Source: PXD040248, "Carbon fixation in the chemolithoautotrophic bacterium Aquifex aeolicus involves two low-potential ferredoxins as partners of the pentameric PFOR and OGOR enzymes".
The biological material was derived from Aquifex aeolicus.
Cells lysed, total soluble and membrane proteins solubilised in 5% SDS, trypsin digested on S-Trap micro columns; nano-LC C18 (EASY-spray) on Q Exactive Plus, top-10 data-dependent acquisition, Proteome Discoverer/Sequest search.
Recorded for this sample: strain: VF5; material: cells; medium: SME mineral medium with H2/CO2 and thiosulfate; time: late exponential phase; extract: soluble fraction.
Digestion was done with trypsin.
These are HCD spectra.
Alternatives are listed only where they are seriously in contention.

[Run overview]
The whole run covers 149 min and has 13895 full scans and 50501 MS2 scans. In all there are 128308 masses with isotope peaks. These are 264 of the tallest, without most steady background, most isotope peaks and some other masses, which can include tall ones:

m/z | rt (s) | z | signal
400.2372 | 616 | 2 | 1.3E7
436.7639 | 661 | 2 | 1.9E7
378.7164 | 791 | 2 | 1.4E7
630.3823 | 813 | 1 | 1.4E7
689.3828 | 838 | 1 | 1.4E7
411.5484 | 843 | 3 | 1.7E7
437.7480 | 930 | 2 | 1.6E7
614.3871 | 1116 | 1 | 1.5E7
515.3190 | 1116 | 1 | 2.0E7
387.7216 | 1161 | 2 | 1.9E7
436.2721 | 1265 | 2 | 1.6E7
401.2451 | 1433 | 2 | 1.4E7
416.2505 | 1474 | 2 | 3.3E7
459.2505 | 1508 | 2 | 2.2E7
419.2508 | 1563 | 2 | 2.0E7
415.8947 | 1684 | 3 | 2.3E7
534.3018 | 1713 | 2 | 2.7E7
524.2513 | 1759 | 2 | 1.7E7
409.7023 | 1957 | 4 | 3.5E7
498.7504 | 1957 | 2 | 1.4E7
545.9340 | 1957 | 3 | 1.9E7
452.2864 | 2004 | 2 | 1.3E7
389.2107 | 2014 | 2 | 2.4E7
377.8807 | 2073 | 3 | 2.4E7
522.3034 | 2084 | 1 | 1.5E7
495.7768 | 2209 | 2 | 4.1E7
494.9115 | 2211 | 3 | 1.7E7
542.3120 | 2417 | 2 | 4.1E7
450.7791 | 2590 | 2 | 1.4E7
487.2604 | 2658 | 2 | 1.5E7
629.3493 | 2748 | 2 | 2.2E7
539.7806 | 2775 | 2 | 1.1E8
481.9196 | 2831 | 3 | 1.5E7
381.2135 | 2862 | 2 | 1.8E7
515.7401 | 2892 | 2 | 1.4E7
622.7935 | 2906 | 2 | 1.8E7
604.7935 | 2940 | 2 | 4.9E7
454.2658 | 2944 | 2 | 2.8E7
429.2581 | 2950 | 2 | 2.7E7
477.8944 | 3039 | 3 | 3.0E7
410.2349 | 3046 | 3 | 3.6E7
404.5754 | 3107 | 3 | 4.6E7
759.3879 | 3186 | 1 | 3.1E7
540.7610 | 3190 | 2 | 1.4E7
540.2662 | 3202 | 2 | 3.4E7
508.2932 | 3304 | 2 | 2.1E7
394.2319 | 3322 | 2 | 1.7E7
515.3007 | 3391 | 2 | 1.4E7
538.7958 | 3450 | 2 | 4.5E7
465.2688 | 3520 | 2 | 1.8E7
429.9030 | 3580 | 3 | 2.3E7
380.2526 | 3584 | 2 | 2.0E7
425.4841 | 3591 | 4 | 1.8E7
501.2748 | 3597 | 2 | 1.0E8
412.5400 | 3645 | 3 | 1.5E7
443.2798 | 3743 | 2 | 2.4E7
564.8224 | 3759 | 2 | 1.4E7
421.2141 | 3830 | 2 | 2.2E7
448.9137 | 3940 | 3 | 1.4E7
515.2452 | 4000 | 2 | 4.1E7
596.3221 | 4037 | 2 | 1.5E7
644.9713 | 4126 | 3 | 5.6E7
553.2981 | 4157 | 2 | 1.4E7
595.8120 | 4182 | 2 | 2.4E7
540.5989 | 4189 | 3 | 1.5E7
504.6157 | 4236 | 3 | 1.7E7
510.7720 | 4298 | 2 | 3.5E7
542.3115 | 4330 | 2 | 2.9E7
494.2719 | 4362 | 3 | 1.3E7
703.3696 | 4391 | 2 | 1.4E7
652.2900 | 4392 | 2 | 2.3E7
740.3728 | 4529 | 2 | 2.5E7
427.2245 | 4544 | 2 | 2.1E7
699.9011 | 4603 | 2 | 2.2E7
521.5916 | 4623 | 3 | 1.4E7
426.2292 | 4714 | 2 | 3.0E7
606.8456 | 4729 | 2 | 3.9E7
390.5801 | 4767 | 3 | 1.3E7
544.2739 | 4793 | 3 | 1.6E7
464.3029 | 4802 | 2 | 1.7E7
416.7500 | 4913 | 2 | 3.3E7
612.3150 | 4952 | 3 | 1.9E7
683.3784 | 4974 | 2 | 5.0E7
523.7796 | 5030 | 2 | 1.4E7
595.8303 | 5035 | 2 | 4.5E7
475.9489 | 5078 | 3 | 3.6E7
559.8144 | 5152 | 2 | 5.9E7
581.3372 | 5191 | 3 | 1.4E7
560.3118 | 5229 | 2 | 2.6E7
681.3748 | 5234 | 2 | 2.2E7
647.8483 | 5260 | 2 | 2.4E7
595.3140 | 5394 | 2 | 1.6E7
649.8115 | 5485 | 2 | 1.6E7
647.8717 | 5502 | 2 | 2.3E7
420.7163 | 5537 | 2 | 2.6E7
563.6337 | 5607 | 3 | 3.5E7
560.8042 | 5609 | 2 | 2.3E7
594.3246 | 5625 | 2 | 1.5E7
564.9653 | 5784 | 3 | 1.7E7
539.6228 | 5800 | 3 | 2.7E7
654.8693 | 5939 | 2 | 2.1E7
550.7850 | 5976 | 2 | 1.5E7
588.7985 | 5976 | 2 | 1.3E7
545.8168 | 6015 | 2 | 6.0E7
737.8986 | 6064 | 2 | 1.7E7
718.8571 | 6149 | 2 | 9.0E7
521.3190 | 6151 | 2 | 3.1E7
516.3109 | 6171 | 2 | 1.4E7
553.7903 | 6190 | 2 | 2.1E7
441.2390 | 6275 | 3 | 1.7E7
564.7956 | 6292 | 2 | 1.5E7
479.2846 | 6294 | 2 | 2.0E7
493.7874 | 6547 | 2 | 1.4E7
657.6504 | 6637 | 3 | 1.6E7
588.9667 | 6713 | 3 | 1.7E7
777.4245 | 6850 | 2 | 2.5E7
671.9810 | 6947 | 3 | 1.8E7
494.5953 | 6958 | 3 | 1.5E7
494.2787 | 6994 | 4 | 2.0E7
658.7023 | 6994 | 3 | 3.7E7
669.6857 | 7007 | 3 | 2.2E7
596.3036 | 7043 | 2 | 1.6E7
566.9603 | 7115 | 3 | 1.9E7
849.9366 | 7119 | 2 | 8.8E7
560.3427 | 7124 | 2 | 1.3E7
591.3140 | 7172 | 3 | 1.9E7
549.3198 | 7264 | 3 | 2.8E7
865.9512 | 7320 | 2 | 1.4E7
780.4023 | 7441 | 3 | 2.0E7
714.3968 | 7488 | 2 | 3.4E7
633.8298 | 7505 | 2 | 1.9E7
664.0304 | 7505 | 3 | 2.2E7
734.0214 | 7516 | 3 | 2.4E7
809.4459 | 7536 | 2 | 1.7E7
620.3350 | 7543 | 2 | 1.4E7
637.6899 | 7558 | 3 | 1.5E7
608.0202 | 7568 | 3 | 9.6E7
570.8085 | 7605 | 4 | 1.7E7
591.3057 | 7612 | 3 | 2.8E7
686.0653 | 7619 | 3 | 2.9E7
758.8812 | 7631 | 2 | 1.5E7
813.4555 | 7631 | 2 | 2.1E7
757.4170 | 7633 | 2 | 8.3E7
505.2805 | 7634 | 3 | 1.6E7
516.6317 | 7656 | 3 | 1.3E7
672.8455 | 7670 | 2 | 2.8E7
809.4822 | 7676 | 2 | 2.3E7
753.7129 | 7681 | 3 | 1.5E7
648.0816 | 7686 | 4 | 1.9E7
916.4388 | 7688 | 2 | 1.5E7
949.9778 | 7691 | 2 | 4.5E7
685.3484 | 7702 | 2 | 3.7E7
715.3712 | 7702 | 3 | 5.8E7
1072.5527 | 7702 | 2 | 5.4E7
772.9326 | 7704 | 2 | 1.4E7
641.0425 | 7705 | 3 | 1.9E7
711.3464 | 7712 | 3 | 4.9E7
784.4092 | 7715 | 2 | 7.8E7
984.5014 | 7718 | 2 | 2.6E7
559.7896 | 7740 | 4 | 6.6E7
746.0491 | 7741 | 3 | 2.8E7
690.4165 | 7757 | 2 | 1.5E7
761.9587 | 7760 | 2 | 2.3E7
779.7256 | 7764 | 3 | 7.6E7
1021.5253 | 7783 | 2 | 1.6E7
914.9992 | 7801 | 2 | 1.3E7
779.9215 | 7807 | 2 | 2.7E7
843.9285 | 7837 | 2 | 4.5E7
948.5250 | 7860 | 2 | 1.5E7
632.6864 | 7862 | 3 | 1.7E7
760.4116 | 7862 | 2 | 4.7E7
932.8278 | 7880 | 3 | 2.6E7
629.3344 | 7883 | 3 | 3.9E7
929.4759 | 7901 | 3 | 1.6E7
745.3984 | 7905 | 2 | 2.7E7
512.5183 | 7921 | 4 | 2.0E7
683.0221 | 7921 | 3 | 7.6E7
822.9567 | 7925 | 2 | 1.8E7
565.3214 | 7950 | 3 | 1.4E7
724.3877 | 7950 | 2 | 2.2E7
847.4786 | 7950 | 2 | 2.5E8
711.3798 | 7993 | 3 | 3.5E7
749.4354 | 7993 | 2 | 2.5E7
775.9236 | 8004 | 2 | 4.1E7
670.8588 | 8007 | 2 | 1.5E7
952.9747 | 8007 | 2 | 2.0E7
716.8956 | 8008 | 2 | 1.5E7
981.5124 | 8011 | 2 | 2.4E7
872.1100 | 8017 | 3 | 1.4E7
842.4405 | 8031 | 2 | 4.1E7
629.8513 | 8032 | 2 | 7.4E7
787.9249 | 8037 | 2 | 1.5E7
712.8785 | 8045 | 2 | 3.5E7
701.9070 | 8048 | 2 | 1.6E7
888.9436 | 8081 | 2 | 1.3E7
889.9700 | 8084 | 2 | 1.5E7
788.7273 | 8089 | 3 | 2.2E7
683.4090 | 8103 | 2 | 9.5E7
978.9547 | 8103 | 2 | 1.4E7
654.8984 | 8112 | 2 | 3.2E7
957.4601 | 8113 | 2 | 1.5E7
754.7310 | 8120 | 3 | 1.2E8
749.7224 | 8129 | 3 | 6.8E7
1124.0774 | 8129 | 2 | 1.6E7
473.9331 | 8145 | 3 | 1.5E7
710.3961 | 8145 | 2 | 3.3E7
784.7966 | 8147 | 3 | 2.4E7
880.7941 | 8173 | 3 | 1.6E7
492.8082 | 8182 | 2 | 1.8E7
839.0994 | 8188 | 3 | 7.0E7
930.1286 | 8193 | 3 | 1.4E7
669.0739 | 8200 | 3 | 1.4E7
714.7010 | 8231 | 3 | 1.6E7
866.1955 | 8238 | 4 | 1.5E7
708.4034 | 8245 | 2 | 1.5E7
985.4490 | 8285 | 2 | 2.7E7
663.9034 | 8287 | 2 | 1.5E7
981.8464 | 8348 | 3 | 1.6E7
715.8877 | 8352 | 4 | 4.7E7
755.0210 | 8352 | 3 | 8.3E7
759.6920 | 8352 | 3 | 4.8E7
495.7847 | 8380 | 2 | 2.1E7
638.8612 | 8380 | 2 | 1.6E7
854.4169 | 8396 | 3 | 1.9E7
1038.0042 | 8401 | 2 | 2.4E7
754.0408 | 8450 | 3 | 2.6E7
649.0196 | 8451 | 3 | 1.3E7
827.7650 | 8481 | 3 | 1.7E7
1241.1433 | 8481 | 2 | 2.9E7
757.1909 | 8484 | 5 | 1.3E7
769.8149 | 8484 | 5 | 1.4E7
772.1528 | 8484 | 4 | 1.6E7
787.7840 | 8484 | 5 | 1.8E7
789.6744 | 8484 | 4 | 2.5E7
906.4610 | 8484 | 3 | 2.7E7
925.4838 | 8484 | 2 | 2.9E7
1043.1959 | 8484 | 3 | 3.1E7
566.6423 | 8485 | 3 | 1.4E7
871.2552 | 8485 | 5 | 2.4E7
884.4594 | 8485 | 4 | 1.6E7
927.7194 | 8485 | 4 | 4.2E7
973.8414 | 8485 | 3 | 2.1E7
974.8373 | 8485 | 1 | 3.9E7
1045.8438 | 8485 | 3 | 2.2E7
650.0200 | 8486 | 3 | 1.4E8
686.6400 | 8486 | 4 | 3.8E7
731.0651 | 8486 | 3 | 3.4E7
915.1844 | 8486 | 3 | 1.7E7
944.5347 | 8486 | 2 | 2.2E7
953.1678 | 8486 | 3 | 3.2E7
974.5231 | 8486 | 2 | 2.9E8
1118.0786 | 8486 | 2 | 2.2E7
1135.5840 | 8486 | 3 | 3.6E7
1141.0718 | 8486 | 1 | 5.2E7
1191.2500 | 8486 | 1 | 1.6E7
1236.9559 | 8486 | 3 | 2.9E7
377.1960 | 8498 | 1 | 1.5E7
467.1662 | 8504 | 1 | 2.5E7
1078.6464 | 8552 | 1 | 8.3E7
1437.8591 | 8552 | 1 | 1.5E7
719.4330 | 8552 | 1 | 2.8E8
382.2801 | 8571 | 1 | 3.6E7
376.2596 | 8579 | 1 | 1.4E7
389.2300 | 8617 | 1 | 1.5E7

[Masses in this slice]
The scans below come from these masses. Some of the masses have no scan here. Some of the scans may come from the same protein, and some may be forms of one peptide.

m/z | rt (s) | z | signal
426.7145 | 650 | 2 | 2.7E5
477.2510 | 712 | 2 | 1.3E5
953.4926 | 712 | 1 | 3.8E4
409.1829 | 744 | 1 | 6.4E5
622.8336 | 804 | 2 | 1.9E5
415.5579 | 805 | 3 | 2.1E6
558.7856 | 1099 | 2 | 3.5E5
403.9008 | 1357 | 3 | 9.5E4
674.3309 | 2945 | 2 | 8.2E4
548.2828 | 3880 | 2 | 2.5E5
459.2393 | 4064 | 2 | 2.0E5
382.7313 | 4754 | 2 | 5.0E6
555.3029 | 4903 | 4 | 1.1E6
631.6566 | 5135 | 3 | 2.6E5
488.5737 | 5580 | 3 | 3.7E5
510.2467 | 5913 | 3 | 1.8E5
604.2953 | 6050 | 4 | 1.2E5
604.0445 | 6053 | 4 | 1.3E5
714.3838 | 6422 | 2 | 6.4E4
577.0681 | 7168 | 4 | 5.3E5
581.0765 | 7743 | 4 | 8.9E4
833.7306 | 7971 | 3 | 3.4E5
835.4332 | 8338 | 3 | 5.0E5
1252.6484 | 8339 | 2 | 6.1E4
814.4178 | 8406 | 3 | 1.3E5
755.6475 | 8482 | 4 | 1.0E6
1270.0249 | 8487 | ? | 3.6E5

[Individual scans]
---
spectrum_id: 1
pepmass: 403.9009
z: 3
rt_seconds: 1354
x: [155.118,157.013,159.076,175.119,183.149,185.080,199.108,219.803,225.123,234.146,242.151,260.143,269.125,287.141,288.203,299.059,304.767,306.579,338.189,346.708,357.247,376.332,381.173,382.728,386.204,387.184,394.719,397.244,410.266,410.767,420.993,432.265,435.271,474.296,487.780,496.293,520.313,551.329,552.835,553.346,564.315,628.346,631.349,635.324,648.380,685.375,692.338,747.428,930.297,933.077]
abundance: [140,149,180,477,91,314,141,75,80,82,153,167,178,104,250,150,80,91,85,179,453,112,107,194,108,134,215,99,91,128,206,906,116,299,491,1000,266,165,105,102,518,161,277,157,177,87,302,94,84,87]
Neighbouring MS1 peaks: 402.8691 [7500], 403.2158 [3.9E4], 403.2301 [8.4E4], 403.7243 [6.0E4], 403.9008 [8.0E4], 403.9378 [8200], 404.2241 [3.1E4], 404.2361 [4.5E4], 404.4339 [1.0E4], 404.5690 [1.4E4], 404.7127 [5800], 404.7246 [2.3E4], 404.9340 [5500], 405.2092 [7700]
Rank 1: no confident match

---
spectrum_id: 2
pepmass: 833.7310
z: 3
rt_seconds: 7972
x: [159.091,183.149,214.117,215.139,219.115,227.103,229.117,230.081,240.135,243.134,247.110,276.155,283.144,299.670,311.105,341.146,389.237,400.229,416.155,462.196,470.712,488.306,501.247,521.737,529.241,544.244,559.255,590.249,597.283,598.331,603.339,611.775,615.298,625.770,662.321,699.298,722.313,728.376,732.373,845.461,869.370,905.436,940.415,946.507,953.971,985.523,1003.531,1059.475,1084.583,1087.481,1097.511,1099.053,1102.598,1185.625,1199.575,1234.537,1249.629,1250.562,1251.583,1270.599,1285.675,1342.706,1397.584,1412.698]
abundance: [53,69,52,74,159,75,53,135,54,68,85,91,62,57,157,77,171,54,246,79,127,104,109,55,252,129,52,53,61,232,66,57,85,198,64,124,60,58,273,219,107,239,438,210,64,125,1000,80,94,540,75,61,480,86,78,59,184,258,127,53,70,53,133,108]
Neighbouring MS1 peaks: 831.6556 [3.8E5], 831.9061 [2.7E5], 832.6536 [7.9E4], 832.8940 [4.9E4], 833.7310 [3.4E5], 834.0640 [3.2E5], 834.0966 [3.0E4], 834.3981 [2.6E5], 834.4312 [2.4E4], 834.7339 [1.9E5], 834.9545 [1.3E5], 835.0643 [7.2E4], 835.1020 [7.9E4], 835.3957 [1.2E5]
Rank 1: YDHLPENAFYM[Oxidation]VGTIEDVIEK
Posterior probability: 0.99
From: ATP synthase subunit beta (atpD, O67828)
Assignments:
276.155 → y2
389.237 → y3
488.306 → y4
603.339 → y5
732.373 → y6
845.461 → y7
946.507 → y8
1003.531 → y9
1102.598 → y10
1249.629 → y11
1412.698 → y12
416.155 → b3
529.241 → b4
869.370 → b7
940.415 → b8
470.712 → b8²⁺
1087.481 → b9
544.244 → b9²⁺
1250.562 → b10
625.770 → b10²⁺
1397.584 → b11
699.298 → b11²⁺
985.523 → y9-H2O
1084.583 → y10-H2O
462.196 → b8-NH3²⁺
501.247 → a4
215.139 → internal-TI
219.115 → internal-M[Oxidation]V-CO
227.103 → internal-PE
243.134 → internal-IE
247.110 → internal-M[Oxidation]V
311.105 → internal-YM[Oxidation]
341.146 → internal-PEN
722.313 → internal-PENAFY

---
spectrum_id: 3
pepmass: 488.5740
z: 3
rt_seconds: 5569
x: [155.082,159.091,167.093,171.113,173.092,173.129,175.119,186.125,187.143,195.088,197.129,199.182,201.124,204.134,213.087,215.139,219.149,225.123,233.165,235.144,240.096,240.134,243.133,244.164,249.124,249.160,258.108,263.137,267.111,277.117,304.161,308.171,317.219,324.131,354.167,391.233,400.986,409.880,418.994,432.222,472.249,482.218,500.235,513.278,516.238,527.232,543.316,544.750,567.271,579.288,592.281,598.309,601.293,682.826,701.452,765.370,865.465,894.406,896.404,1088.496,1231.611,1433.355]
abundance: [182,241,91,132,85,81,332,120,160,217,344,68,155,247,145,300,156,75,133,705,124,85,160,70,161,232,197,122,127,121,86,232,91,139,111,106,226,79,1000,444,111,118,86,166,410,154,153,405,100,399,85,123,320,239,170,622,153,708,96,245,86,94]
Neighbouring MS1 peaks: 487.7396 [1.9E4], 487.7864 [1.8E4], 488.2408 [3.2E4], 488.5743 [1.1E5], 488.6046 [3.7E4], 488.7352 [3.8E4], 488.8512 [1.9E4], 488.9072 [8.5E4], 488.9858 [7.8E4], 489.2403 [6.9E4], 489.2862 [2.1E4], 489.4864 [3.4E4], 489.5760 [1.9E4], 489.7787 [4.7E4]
Rank 1: VYLGHEWFGAER
Posterior probability: 0.99
From: Molybdopterin synthase catalytic subunit (moaE, O67928)
Assignments:
175.119 → y1
304.161 → y2
432.222 → y4
579.288 → y5
765.370 → y6
894.406 → y7
516.238 → y8²⁺
1088.496 → y9
544.750 → y9²⁺
601.293 → y10²⁺
682.826 → y11²⁺
263.137 → b2
592.281 → y10-H2O²⁺
235.144 → a2
167.093 → internal-GH-CO
171.113 → internal-LG
195.088 → internal-GH
240.096 → internal-GAE-H2O
258.108 → internal-GAE
267.111 → internal-HE
308.171 → internal-LGH
324.131 → internal-GHE
159.091 → W immonium

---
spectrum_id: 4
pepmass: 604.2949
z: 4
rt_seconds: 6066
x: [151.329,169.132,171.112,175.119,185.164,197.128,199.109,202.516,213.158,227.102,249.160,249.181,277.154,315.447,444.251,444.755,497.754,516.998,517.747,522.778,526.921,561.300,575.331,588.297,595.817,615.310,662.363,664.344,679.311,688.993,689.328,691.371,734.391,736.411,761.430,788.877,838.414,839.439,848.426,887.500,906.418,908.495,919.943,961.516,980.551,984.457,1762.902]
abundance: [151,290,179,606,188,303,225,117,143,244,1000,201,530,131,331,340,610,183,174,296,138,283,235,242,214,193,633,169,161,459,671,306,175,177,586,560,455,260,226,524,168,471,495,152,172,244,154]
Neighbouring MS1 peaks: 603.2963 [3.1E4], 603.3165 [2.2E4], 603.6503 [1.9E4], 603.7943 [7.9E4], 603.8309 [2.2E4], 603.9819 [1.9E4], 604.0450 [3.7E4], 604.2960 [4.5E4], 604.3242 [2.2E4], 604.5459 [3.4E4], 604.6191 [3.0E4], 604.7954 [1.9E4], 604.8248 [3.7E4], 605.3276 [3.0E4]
Rank 1: YLAPEYVGEEHYEVAMEVKR picked at isotope +2
Posterior probability: 0.90
From: ATP synthase subunit beta (atpD, O67828)
Assignments:
175.119 → y1
662.363 → y5
961.516 → y8
788.877 → y13²⁺
838.414 → y14²⁺
919.943 → y15²⁺
984.457 → y16²⁺
688.993 → y17³⁺
516.998 → y17⁴⁺
277.154 → b2
249.160 → a2
689.328 → y17³⁺ M+1

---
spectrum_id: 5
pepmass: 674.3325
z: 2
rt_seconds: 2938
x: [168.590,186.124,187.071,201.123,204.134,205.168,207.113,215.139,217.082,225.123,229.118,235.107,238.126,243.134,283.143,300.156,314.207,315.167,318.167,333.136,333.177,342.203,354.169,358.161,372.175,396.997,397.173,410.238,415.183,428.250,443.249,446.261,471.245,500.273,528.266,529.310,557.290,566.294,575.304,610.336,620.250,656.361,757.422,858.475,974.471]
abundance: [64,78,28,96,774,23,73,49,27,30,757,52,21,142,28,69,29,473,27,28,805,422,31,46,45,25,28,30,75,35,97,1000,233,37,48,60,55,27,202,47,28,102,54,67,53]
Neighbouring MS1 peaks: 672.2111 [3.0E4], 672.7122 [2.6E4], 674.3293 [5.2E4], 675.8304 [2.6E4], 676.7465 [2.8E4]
Rank 1: not identified

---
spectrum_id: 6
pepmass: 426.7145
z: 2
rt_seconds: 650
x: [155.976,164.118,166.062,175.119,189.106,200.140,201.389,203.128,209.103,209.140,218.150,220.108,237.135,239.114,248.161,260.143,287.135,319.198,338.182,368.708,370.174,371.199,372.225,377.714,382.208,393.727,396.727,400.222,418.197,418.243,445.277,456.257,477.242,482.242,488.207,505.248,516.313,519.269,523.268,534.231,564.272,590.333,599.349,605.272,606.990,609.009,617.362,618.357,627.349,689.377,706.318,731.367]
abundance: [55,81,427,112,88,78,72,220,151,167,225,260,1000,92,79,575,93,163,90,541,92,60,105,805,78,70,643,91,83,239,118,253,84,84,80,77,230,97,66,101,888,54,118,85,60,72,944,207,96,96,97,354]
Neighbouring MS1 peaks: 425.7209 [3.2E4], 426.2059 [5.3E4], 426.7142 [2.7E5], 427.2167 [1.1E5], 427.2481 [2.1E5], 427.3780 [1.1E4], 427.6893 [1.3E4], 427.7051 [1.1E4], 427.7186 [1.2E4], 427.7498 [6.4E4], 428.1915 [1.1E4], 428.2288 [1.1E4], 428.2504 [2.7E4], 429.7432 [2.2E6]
Rank 1: no peptide assigned

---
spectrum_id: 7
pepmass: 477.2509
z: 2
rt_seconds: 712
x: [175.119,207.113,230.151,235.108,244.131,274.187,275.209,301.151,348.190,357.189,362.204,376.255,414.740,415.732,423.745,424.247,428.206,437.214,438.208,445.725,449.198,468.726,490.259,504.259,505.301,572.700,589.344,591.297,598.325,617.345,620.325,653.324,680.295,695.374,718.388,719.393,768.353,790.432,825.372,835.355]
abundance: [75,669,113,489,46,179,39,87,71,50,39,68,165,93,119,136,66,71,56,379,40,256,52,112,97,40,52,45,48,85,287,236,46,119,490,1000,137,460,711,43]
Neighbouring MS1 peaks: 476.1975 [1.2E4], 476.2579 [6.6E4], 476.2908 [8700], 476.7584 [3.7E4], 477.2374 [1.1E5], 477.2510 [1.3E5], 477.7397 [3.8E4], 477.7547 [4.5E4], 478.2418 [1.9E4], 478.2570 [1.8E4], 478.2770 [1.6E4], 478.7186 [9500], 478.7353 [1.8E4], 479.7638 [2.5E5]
Rank 1: YAVDETKK
Posterior probability: 0.99
From: Molybdopterin synthase catalytic subunit (moaE, O67928)
Assignments:
275.209 → y2
376.255 → y3
505.301 → y4
620.325 → y5
719.393 → y6
790.432 → y7
235.108 → b2
449.198 → b4
207.113 → a2
230.151 → internal-TK
Likely co-fragmented peptide: KGDYSEVR (2+), giving y1 175.119, y2 274.187, b3 301.151, y4 490.259, y5 653.324, y6 768.353, y7 825.372

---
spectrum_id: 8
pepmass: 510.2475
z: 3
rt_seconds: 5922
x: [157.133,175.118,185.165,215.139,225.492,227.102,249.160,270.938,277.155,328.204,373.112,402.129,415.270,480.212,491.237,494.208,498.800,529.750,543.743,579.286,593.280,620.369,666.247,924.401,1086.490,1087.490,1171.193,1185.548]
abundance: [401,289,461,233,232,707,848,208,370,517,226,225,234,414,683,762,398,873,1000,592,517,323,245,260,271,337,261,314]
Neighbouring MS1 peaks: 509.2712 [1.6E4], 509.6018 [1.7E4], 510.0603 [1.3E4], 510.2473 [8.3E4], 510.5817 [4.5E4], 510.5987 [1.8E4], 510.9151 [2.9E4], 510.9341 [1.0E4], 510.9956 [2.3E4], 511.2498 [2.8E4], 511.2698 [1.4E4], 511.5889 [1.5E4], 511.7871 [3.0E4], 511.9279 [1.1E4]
Rank 1: none found

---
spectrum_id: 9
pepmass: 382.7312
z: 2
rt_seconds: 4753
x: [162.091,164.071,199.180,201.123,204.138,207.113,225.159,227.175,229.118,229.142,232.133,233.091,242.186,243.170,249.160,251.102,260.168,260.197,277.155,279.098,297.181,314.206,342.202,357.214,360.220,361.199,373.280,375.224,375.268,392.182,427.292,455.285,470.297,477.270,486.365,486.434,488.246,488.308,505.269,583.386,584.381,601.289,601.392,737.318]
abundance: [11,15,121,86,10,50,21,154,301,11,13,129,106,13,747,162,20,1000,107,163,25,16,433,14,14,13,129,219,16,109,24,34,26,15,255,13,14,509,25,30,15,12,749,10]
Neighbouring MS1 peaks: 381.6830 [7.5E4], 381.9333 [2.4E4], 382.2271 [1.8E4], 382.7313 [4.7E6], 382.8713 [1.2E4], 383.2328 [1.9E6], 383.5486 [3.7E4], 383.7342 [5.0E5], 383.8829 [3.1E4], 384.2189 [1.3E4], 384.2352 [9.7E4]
Rank 1: unidentified

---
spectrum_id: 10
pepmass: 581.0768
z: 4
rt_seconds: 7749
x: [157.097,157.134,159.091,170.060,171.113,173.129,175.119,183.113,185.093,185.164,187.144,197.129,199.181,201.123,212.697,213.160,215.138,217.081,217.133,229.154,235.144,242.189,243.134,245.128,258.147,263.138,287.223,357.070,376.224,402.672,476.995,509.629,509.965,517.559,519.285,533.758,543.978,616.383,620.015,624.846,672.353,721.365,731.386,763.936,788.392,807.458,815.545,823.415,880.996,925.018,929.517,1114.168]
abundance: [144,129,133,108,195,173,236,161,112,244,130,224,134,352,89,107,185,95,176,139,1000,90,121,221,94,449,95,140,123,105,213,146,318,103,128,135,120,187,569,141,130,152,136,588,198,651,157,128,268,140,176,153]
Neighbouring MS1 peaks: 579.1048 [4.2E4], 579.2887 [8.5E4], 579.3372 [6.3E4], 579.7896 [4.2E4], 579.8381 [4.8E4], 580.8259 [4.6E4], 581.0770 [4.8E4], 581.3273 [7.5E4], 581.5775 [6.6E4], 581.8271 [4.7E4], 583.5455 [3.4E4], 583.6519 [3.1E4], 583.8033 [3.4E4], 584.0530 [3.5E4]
Rank 1: YVLSPFSPEEEKVISQVIKK picked at isotope +1
Posterior probability: 0.90
From: Peptidyl-tRNA hydrolase (pth, O66677)
Assignments:
815.545 → y7
763.936 → y13²⁺
509.629 → y13³⁺
807.458 → y14²⁺
880.996 → y15²⁺
929.517 → y16²⁺
620.015 → y16³⁺
263.138 → b2
376.224 → b3
245.128 → b2-H2O
235.144 → a2
157.097 → internal-SP-CO
173.129 → internal-LS-CO
183.113 → internal-LS-H2O
185.093 → internal-SP
185.164 → internal-VL-CO
201.123 → internal-LS
213.160 → internal-VL
258.147 → internal-EK
509.965 → y13³⁺ M+1

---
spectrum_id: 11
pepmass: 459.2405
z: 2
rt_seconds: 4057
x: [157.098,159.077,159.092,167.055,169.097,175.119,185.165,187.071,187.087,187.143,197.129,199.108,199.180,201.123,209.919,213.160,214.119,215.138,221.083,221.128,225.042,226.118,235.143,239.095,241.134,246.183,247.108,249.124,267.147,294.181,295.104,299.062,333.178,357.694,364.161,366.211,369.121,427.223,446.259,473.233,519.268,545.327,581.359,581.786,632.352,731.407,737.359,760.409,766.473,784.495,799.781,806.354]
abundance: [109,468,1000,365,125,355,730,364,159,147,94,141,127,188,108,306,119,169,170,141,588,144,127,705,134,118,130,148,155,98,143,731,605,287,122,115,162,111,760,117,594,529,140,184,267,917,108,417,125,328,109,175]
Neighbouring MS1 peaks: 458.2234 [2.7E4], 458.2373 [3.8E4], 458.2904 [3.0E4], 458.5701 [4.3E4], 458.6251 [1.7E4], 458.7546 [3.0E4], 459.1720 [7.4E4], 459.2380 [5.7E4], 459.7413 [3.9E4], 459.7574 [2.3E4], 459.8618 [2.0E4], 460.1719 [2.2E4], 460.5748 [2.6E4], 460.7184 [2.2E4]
Rank 1: GEWVLGEK
Posterior probability: 0.65
Other contenders: something unlisted, 0.35
From: Molybdopterin synthase catalytic subunit (moaE, O67928), if the peptide is right
Assignments:
333.178 → y3
446.259 → y4
545.327 → y5
731.407 → y6
366.211 → y6²⁺
187.071 → b2
357.694 → y6-NH3²⁺
159.077 → a2
159.092 → W immonium

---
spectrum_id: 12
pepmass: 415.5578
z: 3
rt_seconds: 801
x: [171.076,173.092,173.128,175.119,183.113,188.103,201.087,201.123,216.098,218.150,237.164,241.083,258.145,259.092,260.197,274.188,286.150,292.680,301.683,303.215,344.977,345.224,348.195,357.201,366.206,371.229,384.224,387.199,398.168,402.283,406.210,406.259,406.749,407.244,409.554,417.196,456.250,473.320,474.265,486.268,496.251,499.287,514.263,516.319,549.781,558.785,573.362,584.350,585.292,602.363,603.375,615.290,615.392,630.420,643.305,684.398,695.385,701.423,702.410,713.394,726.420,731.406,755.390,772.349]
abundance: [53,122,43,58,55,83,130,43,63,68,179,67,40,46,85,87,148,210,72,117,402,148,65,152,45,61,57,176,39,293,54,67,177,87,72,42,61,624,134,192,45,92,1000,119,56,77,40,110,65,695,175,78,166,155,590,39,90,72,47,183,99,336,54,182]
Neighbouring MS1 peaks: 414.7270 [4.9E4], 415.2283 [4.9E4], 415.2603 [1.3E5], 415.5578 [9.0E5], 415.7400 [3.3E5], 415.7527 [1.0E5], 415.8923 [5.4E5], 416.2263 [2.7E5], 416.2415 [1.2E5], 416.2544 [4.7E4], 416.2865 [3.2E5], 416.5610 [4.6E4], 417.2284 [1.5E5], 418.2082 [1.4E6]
Rank 1: REEVEEAVRK
Posterior probability: 0.99
From: Processing protease (ymxG, O67945)
Assignments:
303.215 → y2
402.283 → y3
473.320 → y4
237.164 → y4²⁺
602.363 → y5
301.683 → y5²⁺
731.406 → y6
366.206 → y6²⁺
286.150 → b2
514.263 → b4
643.305 → b5
772.349 → b6
549.781 → b9²⁺
584.350 → y5-H2O
292.680 → y5-H2O²⁺
713.394 → y6-H2O
357.201 → y6-H2O²⁺
398.168 → b3-NH3
496.251 → b4-H2O
387.199 → a3
486.268 → a4
409.554 → parent-H2O³⁺
173.092 → internal-EA-CO
201.087 → internal-EA
241.083 → internal-EE-H2O
259.092 → internal-EE

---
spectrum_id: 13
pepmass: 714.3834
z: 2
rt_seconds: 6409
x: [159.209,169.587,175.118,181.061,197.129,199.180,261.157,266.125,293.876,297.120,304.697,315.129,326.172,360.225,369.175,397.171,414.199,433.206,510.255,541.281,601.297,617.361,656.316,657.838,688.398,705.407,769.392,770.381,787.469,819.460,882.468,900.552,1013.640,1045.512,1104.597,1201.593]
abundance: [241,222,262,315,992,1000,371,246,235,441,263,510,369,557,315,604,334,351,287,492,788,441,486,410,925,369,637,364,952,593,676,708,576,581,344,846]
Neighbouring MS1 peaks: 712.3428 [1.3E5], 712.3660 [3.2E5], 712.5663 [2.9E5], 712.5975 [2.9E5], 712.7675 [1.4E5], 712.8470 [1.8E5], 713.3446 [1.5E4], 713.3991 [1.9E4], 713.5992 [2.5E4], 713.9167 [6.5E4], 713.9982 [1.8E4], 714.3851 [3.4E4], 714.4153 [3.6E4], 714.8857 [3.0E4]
Rank 1: IIGDFLLDHQTR
Posterior probability: 0.99
From: Processing protease (ymxG, O67945)
Assignments:
175.118 → y1
541.281 → y4
656.316 → y5
769.392 → y6
882.468 → y7
1201.593 → y10
601.297 → y10²⁺
657.838 → y11²⁺
199.180 → a2
433.206 → internal-IGDF
Likely co-fragmented peptide: QADVLIVAGTVVNK (2+), giving y2 261.157, b3 315.129, y3 360.225, b4 414.199, y6 617.361, y7 688.398, y8 787.469, y9 900.552

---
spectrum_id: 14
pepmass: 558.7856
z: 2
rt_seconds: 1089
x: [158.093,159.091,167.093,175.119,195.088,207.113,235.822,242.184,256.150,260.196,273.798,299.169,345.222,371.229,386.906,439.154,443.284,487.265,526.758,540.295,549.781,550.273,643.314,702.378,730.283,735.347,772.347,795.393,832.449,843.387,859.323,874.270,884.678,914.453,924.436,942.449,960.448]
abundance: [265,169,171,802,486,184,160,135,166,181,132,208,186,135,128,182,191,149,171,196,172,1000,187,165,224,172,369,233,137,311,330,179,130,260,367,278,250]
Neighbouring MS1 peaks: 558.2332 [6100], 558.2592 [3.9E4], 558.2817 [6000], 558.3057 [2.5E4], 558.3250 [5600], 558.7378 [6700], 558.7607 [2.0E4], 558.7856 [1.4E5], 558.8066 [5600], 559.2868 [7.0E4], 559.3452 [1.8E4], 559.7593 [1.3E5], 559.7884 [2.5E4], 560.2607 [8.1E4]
Against scan 12, this peptide measures about 128.09 Da lighter. The peaks in common include that scan's b5 and b6. Shifted by that mass: scan 12's y2 to 175.119 (y1 here), y4 to 345.222 (y3 here).
Rank 1: REEVEEAVR
Posterior probability: 0.99
From: Processing protease (ymxG, O67945)
Assignments:
175.119 → y1
345.222 → y3
702.378 → y6
960.448 → y8
643.314 → b5
772.347 → b6
843.387 → b7
942.449 → b8
158.093 → y1-NH3
924.436 → b8-H2O
914.453 → a8
549.781 → parent-H2O²⁺
550.273 → parent-NH3²⁺

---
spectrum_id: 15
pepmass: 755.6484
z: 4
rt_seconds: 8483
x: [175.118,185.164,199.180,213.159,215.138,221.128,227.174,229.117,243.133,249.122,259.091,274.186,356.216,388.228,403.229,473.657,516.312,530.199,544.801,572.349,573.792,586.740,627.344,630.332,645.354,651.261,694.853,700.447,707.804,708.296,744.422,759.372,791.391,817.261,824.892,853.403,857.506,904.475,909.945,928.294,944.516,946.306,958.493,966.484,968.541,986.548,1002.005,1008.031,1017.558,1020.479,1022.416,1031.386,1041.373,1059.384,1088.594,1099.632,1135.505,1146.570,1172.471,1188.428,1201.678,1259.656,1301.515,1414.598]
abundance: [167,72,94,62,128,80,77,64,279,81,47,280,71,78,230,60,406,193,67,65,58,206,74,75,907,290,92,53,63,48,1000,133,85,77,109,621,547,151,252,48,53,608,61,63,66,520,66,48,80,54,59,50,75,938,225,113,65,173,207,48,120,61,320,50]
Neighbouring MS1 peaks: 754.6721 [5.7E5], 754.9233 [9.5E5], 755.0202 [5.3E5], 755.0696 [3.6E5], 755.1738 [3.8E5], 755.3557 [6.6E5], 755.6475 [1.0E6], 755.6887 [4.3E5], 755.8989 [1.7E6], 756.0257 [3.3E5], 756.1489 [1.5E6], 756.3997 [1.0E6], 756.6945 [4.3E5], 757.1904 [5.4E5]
Rank 1: YKELQEIIAILGMEELSDEDKAIVNR
Posterior probability: 0.99
From: ATP synthase subunit beta (atpD, O67828)
Assignments:
175.118 → y1
388.228 → y3
572.349 → y5
700.447 → y6
944.516 → y8
1146.570 → y10
573.792 → y10²⁺
1259.656 → y11
630.332 → y11²⁺
694.853 → y12²⁺
759.372 → y13²⁺
824.892 → y14²⁺
853.403 → y15²⁺
909.945 → y16²⁺
966.484 → y17²⁺
1002.005 → y18²⁺
791.391 → b6
904.475 → b7
1017.558 → b8
1088.594 → b9
544.801 → b9²⁺
1201.678 → b10
356.216 → internal-EII

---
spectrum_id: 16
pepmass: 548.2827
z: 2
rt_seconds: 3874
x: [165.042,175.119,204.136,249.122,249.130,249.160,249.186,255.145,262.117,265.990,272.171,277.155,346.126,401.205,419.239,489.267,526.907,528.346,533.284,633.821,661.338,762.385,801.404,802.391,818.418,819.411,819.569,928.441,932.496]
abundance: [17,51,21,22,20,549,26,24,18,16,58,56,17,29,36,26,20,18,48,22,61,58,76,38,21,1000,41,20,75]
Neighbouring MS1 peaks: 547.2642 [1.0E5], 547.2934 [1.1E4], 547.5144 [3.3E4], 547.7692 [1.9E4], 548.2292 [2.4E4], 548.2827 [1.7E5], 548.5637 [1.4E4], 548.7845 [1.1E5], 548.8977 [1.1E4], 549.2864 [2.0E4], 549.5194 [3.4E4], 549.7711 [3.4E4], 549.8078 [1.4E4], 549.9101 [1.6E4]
Rank 1: YIGTQNFPR
Posterior probability: 0.99
From: Peptidyl-tRNA hydrolase (pth, O66677)
Assignments:
175.119 → y1
272.171 → y2
419.239 → y3
533.284 → y4
661.338 → y5
762.385 → y6
819.411 → y7
932.496 → y8
277.155 → b2
255.145 → y2-NH3
801.404 → y7-H2O
802.391 → y7-NH3
401.205 → y7-H2O²⁺
249.160 → a2
262.117 → internal-NF

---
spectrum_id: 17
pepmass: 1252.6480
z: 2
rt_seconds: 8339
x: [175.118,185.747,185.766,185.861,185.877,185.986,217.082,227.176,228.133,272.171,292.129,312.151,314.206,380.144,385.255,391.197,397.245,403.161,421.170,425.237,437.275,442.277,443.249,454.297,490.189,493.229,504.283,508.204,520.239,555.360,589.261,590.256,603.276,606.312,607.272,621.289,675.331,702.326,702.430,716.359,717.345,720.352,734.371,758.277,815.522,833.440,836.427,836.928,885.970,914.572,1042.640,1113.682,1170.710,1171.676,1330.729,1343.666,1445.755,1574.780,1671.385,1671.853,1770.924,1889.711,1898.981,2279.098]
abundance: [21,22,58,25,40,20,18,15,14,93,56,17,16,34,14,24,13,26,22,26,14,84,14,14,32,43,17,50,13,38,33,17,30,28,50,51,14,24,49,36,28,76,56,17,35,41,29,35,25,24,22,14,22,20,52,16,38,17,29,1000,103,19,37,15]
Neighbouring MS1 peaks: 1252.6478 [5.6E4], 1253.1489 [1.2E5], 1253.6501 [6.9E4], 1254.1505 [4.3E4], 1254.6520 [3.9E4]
Rank 1: ILSEYQVPEDC[Carbamidomethyl]GAQVLFLGIPR
Posterior probability: 0.99
From: Molybdopterin synthase catalytic subunit (moaE, O67928)
Assignments:
175.118 → y1
272.171 → y2
385.255 → y3
442.277 → y4
555.360 → y5
702.430 → y6
815.522 → y7
914.572 → y8
1042.640 → y9
1113.682 → y10
1170.710 → y11
1330.729 → y12
1445.755 → y13
1574.780 → y14
1671.853 → y15
836.427 → y15²⁺
1770.924 → y16
885.970 → y16²⁺
1898.981 → y17
227.176 → b2
314.206 → b3
443.249 → b4
606.312 → b5
734.371 → b6
833.440 → b7
425.237 → b4-H2O
716.359 → b6-H2O
717.345 → b6-NH3
217.082 → internal-SE
228.133 → internal-QV
292.129 → internal-YQ
380.144 → internal-SEY
391.197 → internal-YQV
403.161 → internal-EYQ-H2O
421.170 → internal-EYQ
493.229 → internal-LSEY
508.204 → internal-SEYQ
520.239 → internal-EYQV
836.928 → y15²⁺ M+1

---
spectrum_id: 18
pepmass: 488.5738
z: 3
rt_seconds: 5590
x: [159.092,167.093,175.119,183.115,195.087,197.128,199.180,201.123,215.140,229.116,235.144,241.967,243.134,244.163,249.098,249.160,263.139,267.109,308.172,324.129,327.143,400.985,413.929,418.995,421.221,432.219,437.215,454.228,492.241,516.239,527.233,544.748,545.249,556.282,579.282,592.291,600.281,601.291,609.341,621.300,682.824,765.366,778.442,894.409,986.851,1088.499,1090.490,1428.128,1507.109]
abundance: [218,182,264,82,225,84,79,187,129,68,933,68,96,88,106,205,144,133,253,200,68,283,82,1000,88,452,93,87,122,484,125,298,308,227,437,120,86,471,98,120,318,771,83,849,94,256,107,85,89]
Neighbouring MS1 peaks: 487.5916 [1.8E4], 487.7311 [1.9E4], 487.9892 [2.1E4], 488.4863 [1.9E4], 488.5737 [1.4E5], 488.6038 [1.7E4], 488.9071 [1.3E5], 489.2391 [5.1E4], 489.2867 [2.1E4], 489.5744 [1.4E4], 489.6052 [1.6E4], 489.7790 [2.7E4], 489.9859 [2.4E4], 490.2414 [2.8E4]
Same precursor as scan 3 and at about the same time. Shared peaks include that scan's y5, y6, y7, y8²⁺, y9, y9²⁺, y10²⁺ and y11²⁺.
Rank 1: VYLGHEWFGAER
Posterior probability: 0.99
From: Molybdopterin synthase catalytic subunit (moaE, O67928)
Assignments:
175.119 → y1
432.219 → y4
579.282 → y5
765.366 → y6
894.409 → y7
516.239 → y8²⁺
1088.499 → y9
544.748 → y9²⁺
601.291 → y10²⁺
682.824 → y11²⁺
263.139 → b2
592.291 → y10-H2O²⁺
235.144 → a2
167.093 → internal-GH-CO
195.087 → internal-GH
249.098 → internal-HE-H2O
267.109 → internal-HE
308.172 → internal-LGH
324.129 → internal-GHE
437.215 → internal-LGHE
159.092 → W immonium
545.249 → y9²⁺ M+1

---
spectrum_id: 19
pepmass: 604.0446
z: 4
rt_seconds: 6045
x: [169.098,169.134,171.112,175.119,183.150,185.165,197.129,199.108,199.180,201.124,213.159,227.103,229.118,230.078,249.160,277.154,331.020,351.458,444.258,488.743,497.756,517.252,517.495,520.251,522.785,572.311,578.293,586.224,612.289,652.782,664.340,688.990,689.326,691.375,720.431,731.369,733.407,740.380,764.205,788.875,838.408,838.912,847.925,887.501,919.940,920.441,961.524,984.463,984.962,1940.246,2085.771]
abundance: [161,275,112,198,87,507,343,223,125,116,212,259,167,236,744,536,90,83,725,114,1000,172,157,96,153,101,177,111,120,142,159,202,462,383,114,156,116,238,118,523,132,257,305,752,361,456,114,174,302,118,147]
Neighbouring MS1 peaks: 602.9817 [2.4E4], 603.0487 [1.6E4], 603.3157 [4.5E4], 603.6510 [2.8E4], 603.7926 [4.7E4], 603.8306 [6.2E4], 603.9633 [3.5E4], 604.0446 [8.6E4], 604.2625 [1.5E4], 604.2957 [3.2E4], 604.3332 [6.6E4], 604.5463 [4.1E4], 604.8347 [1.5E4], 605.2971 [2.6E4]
Rank 1: YLAPEYVGEEHYEVAMEVKR picked at isotope +1
Posterior probability: 0.90
From: ATP synthase subunit beta (atpD, O67828)
Assignments:
175.119 → y1
733.407 → y6
961.524 → y8
788.875 → y13²⁺
838.408 → y14²⁺
919.940 → y15²⁺
984.463 → y16²⁺
688.990 → y17³⁺
277.154 → b2
249.160 → a2
689.326 → y17³⁺ M+1
838.912 → y14²⁺ M+1
920.441 → y15²⁺ M+1
984.962 → y16²⁺ M+1

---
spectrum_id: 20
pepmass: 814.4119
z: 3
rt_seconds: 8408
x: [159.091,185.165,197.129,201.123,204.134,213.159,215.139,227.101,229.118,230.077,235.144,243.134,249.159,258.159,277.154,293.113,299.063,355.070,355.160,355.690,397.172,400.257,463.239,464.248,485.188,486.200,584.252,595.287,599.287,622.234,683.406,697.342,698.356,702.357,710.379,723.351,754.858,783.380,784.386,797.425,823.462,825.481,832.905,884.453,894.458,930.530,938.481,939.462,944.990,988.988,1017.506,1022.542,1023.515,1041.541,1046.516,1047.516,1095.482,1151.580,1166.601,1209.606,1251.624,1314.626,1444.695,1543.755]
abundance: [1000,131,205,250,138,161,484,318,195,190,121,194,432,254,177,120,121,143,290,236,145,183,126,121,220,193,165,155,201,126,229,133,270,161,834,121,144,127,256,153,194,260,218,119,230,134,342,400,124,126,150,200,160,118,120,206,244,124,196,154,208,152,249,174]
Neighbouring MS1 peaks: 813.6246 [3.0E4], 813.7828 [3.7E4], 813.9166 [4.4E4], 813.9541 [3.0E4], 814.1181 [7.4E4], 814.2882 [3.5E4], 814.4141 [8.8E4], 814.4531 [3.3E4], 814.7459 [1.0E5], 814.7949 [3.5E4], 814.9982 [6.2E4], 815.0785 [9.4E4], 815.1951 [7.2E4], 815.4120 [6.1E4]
Rank 1: LSPEQMIVVYDDLDLPLGHMR
Posterior probability: 0.90
From: Peptidyl-tRNA hydrolase (pth, O66677)
Assignments:
710.379 → y6
355.690 → y6²⁺
823.462 → y7
938.481 → y8
1166.601 → y10
1444.695 → y12
1543.755 → y13
201.123 → b2

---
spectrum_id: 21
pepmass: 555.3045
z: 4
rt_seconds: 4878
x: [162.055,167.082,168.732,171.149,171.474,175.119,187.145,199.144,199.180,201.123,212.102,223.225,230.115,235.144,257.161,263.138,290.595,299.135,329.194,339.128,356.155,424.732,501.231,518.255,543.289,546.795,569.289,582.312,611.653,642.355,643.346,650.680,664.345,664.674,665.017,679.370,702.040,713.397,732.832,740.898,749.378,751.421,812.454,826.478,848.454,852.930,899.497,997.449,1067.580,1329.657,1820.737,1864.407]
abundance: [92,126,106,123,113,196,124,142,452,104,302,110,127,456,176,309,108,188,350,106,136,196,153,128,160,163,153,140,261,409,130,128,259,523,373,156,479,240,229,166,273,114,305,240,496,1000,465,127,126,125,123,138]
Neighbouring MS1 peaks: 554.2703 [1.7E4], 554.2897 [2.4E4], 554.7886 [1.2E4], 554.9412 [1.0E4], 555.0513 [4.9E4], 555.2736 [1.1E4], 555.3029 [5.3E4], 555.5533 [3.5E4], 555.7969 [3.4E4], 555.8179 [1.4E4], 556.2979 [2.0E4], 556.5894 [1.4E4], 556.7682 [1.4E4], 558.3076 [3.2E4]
Rank 1: not identified

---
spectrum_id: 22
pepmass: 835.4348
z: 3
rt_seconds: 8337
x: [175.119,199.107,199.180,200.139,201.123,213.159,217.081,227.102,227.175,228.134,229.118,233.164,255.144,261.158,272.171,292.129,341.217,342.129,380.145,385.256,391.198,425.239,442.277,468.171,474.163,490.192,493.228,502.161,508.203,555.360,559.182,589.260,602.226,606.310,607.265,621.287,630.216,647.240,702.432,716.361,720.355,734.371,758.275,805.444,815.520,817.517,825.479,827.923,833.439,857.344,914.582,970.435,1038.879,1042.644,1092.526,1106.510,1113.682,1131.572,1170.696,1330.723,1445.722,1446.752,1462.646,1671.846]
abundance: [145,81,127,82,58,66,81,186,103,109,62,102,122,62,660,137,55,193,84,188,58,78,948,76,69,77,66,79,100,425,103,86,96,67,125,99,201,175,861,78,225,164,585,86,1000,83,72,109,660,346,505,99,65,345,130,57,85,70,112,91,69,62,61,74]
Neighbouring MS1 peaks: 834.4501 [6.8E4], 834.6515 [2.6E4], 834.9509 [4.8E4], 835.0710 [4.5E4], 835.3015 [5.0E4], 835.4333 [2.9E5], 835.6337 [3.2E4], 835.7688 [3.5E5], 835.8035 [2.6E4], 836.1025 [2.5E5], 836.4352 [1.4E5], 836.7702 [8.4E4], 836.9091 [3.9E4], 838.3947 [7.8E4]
Same neutral mass as scan 17, in a different charge state and at about the same time. Recurring here: that scan's y6, y7, y8, y9, y10, y11, y12 and y15.
Rank 1: ILSEYQVPEDC[Carbamidomethyl]GAQVLFLGIPR
Posterior probability: 0.99
From: Molybdopterin synthase catalytic subunit (moaE, O67928)
Assignments:
175.119 → y1
272.171 → y2
385.256 → y3
442.277 → y4
555.360 → y5
702.432 → y6
815.520 → y7
914.582 → y8
1042.644 → y9
1113.682 → y10
1170.696 → y11
1330.723 → y12
1671.846 → y15
227.175 → b2
606.310 → b5
734.371 → b6
833.439 → b7
1462.646 → b13
255.144 → y2-NH3
827.923 → y15-NH3²⁺
425.239 → b4-H2O
716.361 → b6-H2O
199.180 → a2
805.444 → a7
199.107 → internal-PE-CO
200.139 → internal-QV-CO
201.123 → internal-LS
213.159 → internal-VL
217.081 → internal-SE
227.102 → internal-PE
228.134 → internal-QV
233.164 → internal-LF-CO
261.158 → internal-LF
292.129 → internal-YQ
341.217 → internal-QVL
342.129 → internal-PED
380.145 → internal-SEY
391.198 → internal-YQV
493.228 → internal-LSEY
502.161 → internal-PEDC[Carbamidomethyl]
508.203 → internal-SEYQ
559.182 → internal-PEDC[Carbamidomethyl]G
630.216 → internal-PEDC[Carbamidomethyl]GA

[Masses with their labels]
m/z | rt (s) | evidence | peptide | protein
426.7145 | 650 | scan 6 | unlabelled | -
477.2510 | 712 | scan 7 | YAVDETKK | moaE
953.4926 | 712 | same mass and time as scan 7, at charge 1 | YAVDETKK | moaE
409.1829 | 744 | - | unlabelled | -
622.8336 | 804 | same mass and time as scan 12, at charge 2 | REEVEEAVRK | ymxG
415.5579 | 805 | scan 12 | REEVEEAVRK | ymxG
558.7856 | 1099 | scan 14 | REEVEEAVR | ymxG
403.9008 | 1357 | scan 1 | unlabelled | -
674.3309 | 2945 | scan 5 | unlabelled | -
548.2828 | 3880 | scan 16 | YIGTQNFPR | pth
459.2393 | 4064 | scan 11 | GEWVLGEK (uncertain) | moaE, if the peptide is right
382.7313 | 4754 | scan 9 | unlabelled | -
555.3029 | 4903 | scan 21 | unlabelled | -
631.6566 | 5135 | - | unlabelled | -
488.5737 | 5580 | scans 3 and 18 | VYLGHEWFGAER | moaE
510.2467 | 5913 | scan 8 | unlabelled | -
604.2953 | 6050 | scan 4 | YLAPEYVGEEHYEVAMEVKR picked at isotope +2 | atpD
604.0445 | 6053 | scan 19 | YLAPEYVGEEHYEVAMEVKR picked at isotope +1 | atpD
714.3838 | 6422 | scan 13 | IIGDFLLDHQTR | ymxG
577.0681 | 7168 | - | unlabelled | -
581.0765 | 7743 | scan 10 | YVLSPFSPEEEKVISQVIKK picked at isotope +1 | pth
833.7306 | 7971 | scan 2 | YDHLPENAFYM[Oxidation]VGTIEDVIEK | atpD
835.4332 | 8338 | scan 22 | ILSEYQVPEDC[Carbamidomethyl]GAQVLFLGIPR | moaE
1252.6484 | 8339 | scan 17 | ILSEYQVPEDC[Carbamidomethyl]GAQVLFLGIPR | moaE
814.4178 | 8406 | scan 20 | LSPEQMIVVYDDLDLPLGHMR | pth
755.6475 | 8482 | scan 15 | YKELQEIIAILGMEELSDEDKAIVNR | atpD
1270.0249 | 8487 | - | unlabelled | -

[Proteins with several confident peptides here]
- Scans 2, 4, 15 and 19: 3 peptides of ATP synthase subunit beta (atpD, O67828). These scans cover residues 358-377, 382-407 and 450-470 of its 478 residues.
- Scans 3, 7, 17, 18 and 22: 3 peptides of Molybdopterin synthase catalytic subunit (moaE, O67928). These scans cover residues 9-42 and 117-124 of its 154 residues. Scan 11 may belong here too.
- Scans 10, 16 and 20: 3 peptides of Peptidyl-tRNA hydrolase (pth, O66677). These scans cover residues 83-103, 122-130 and 147-166 of its 192 residues.
- Scans 12, 13 and 14: 3 peptides of Processing protease (ymxG, O67945). These scans cover residues 355-366 and 398-407 of its 419 residues.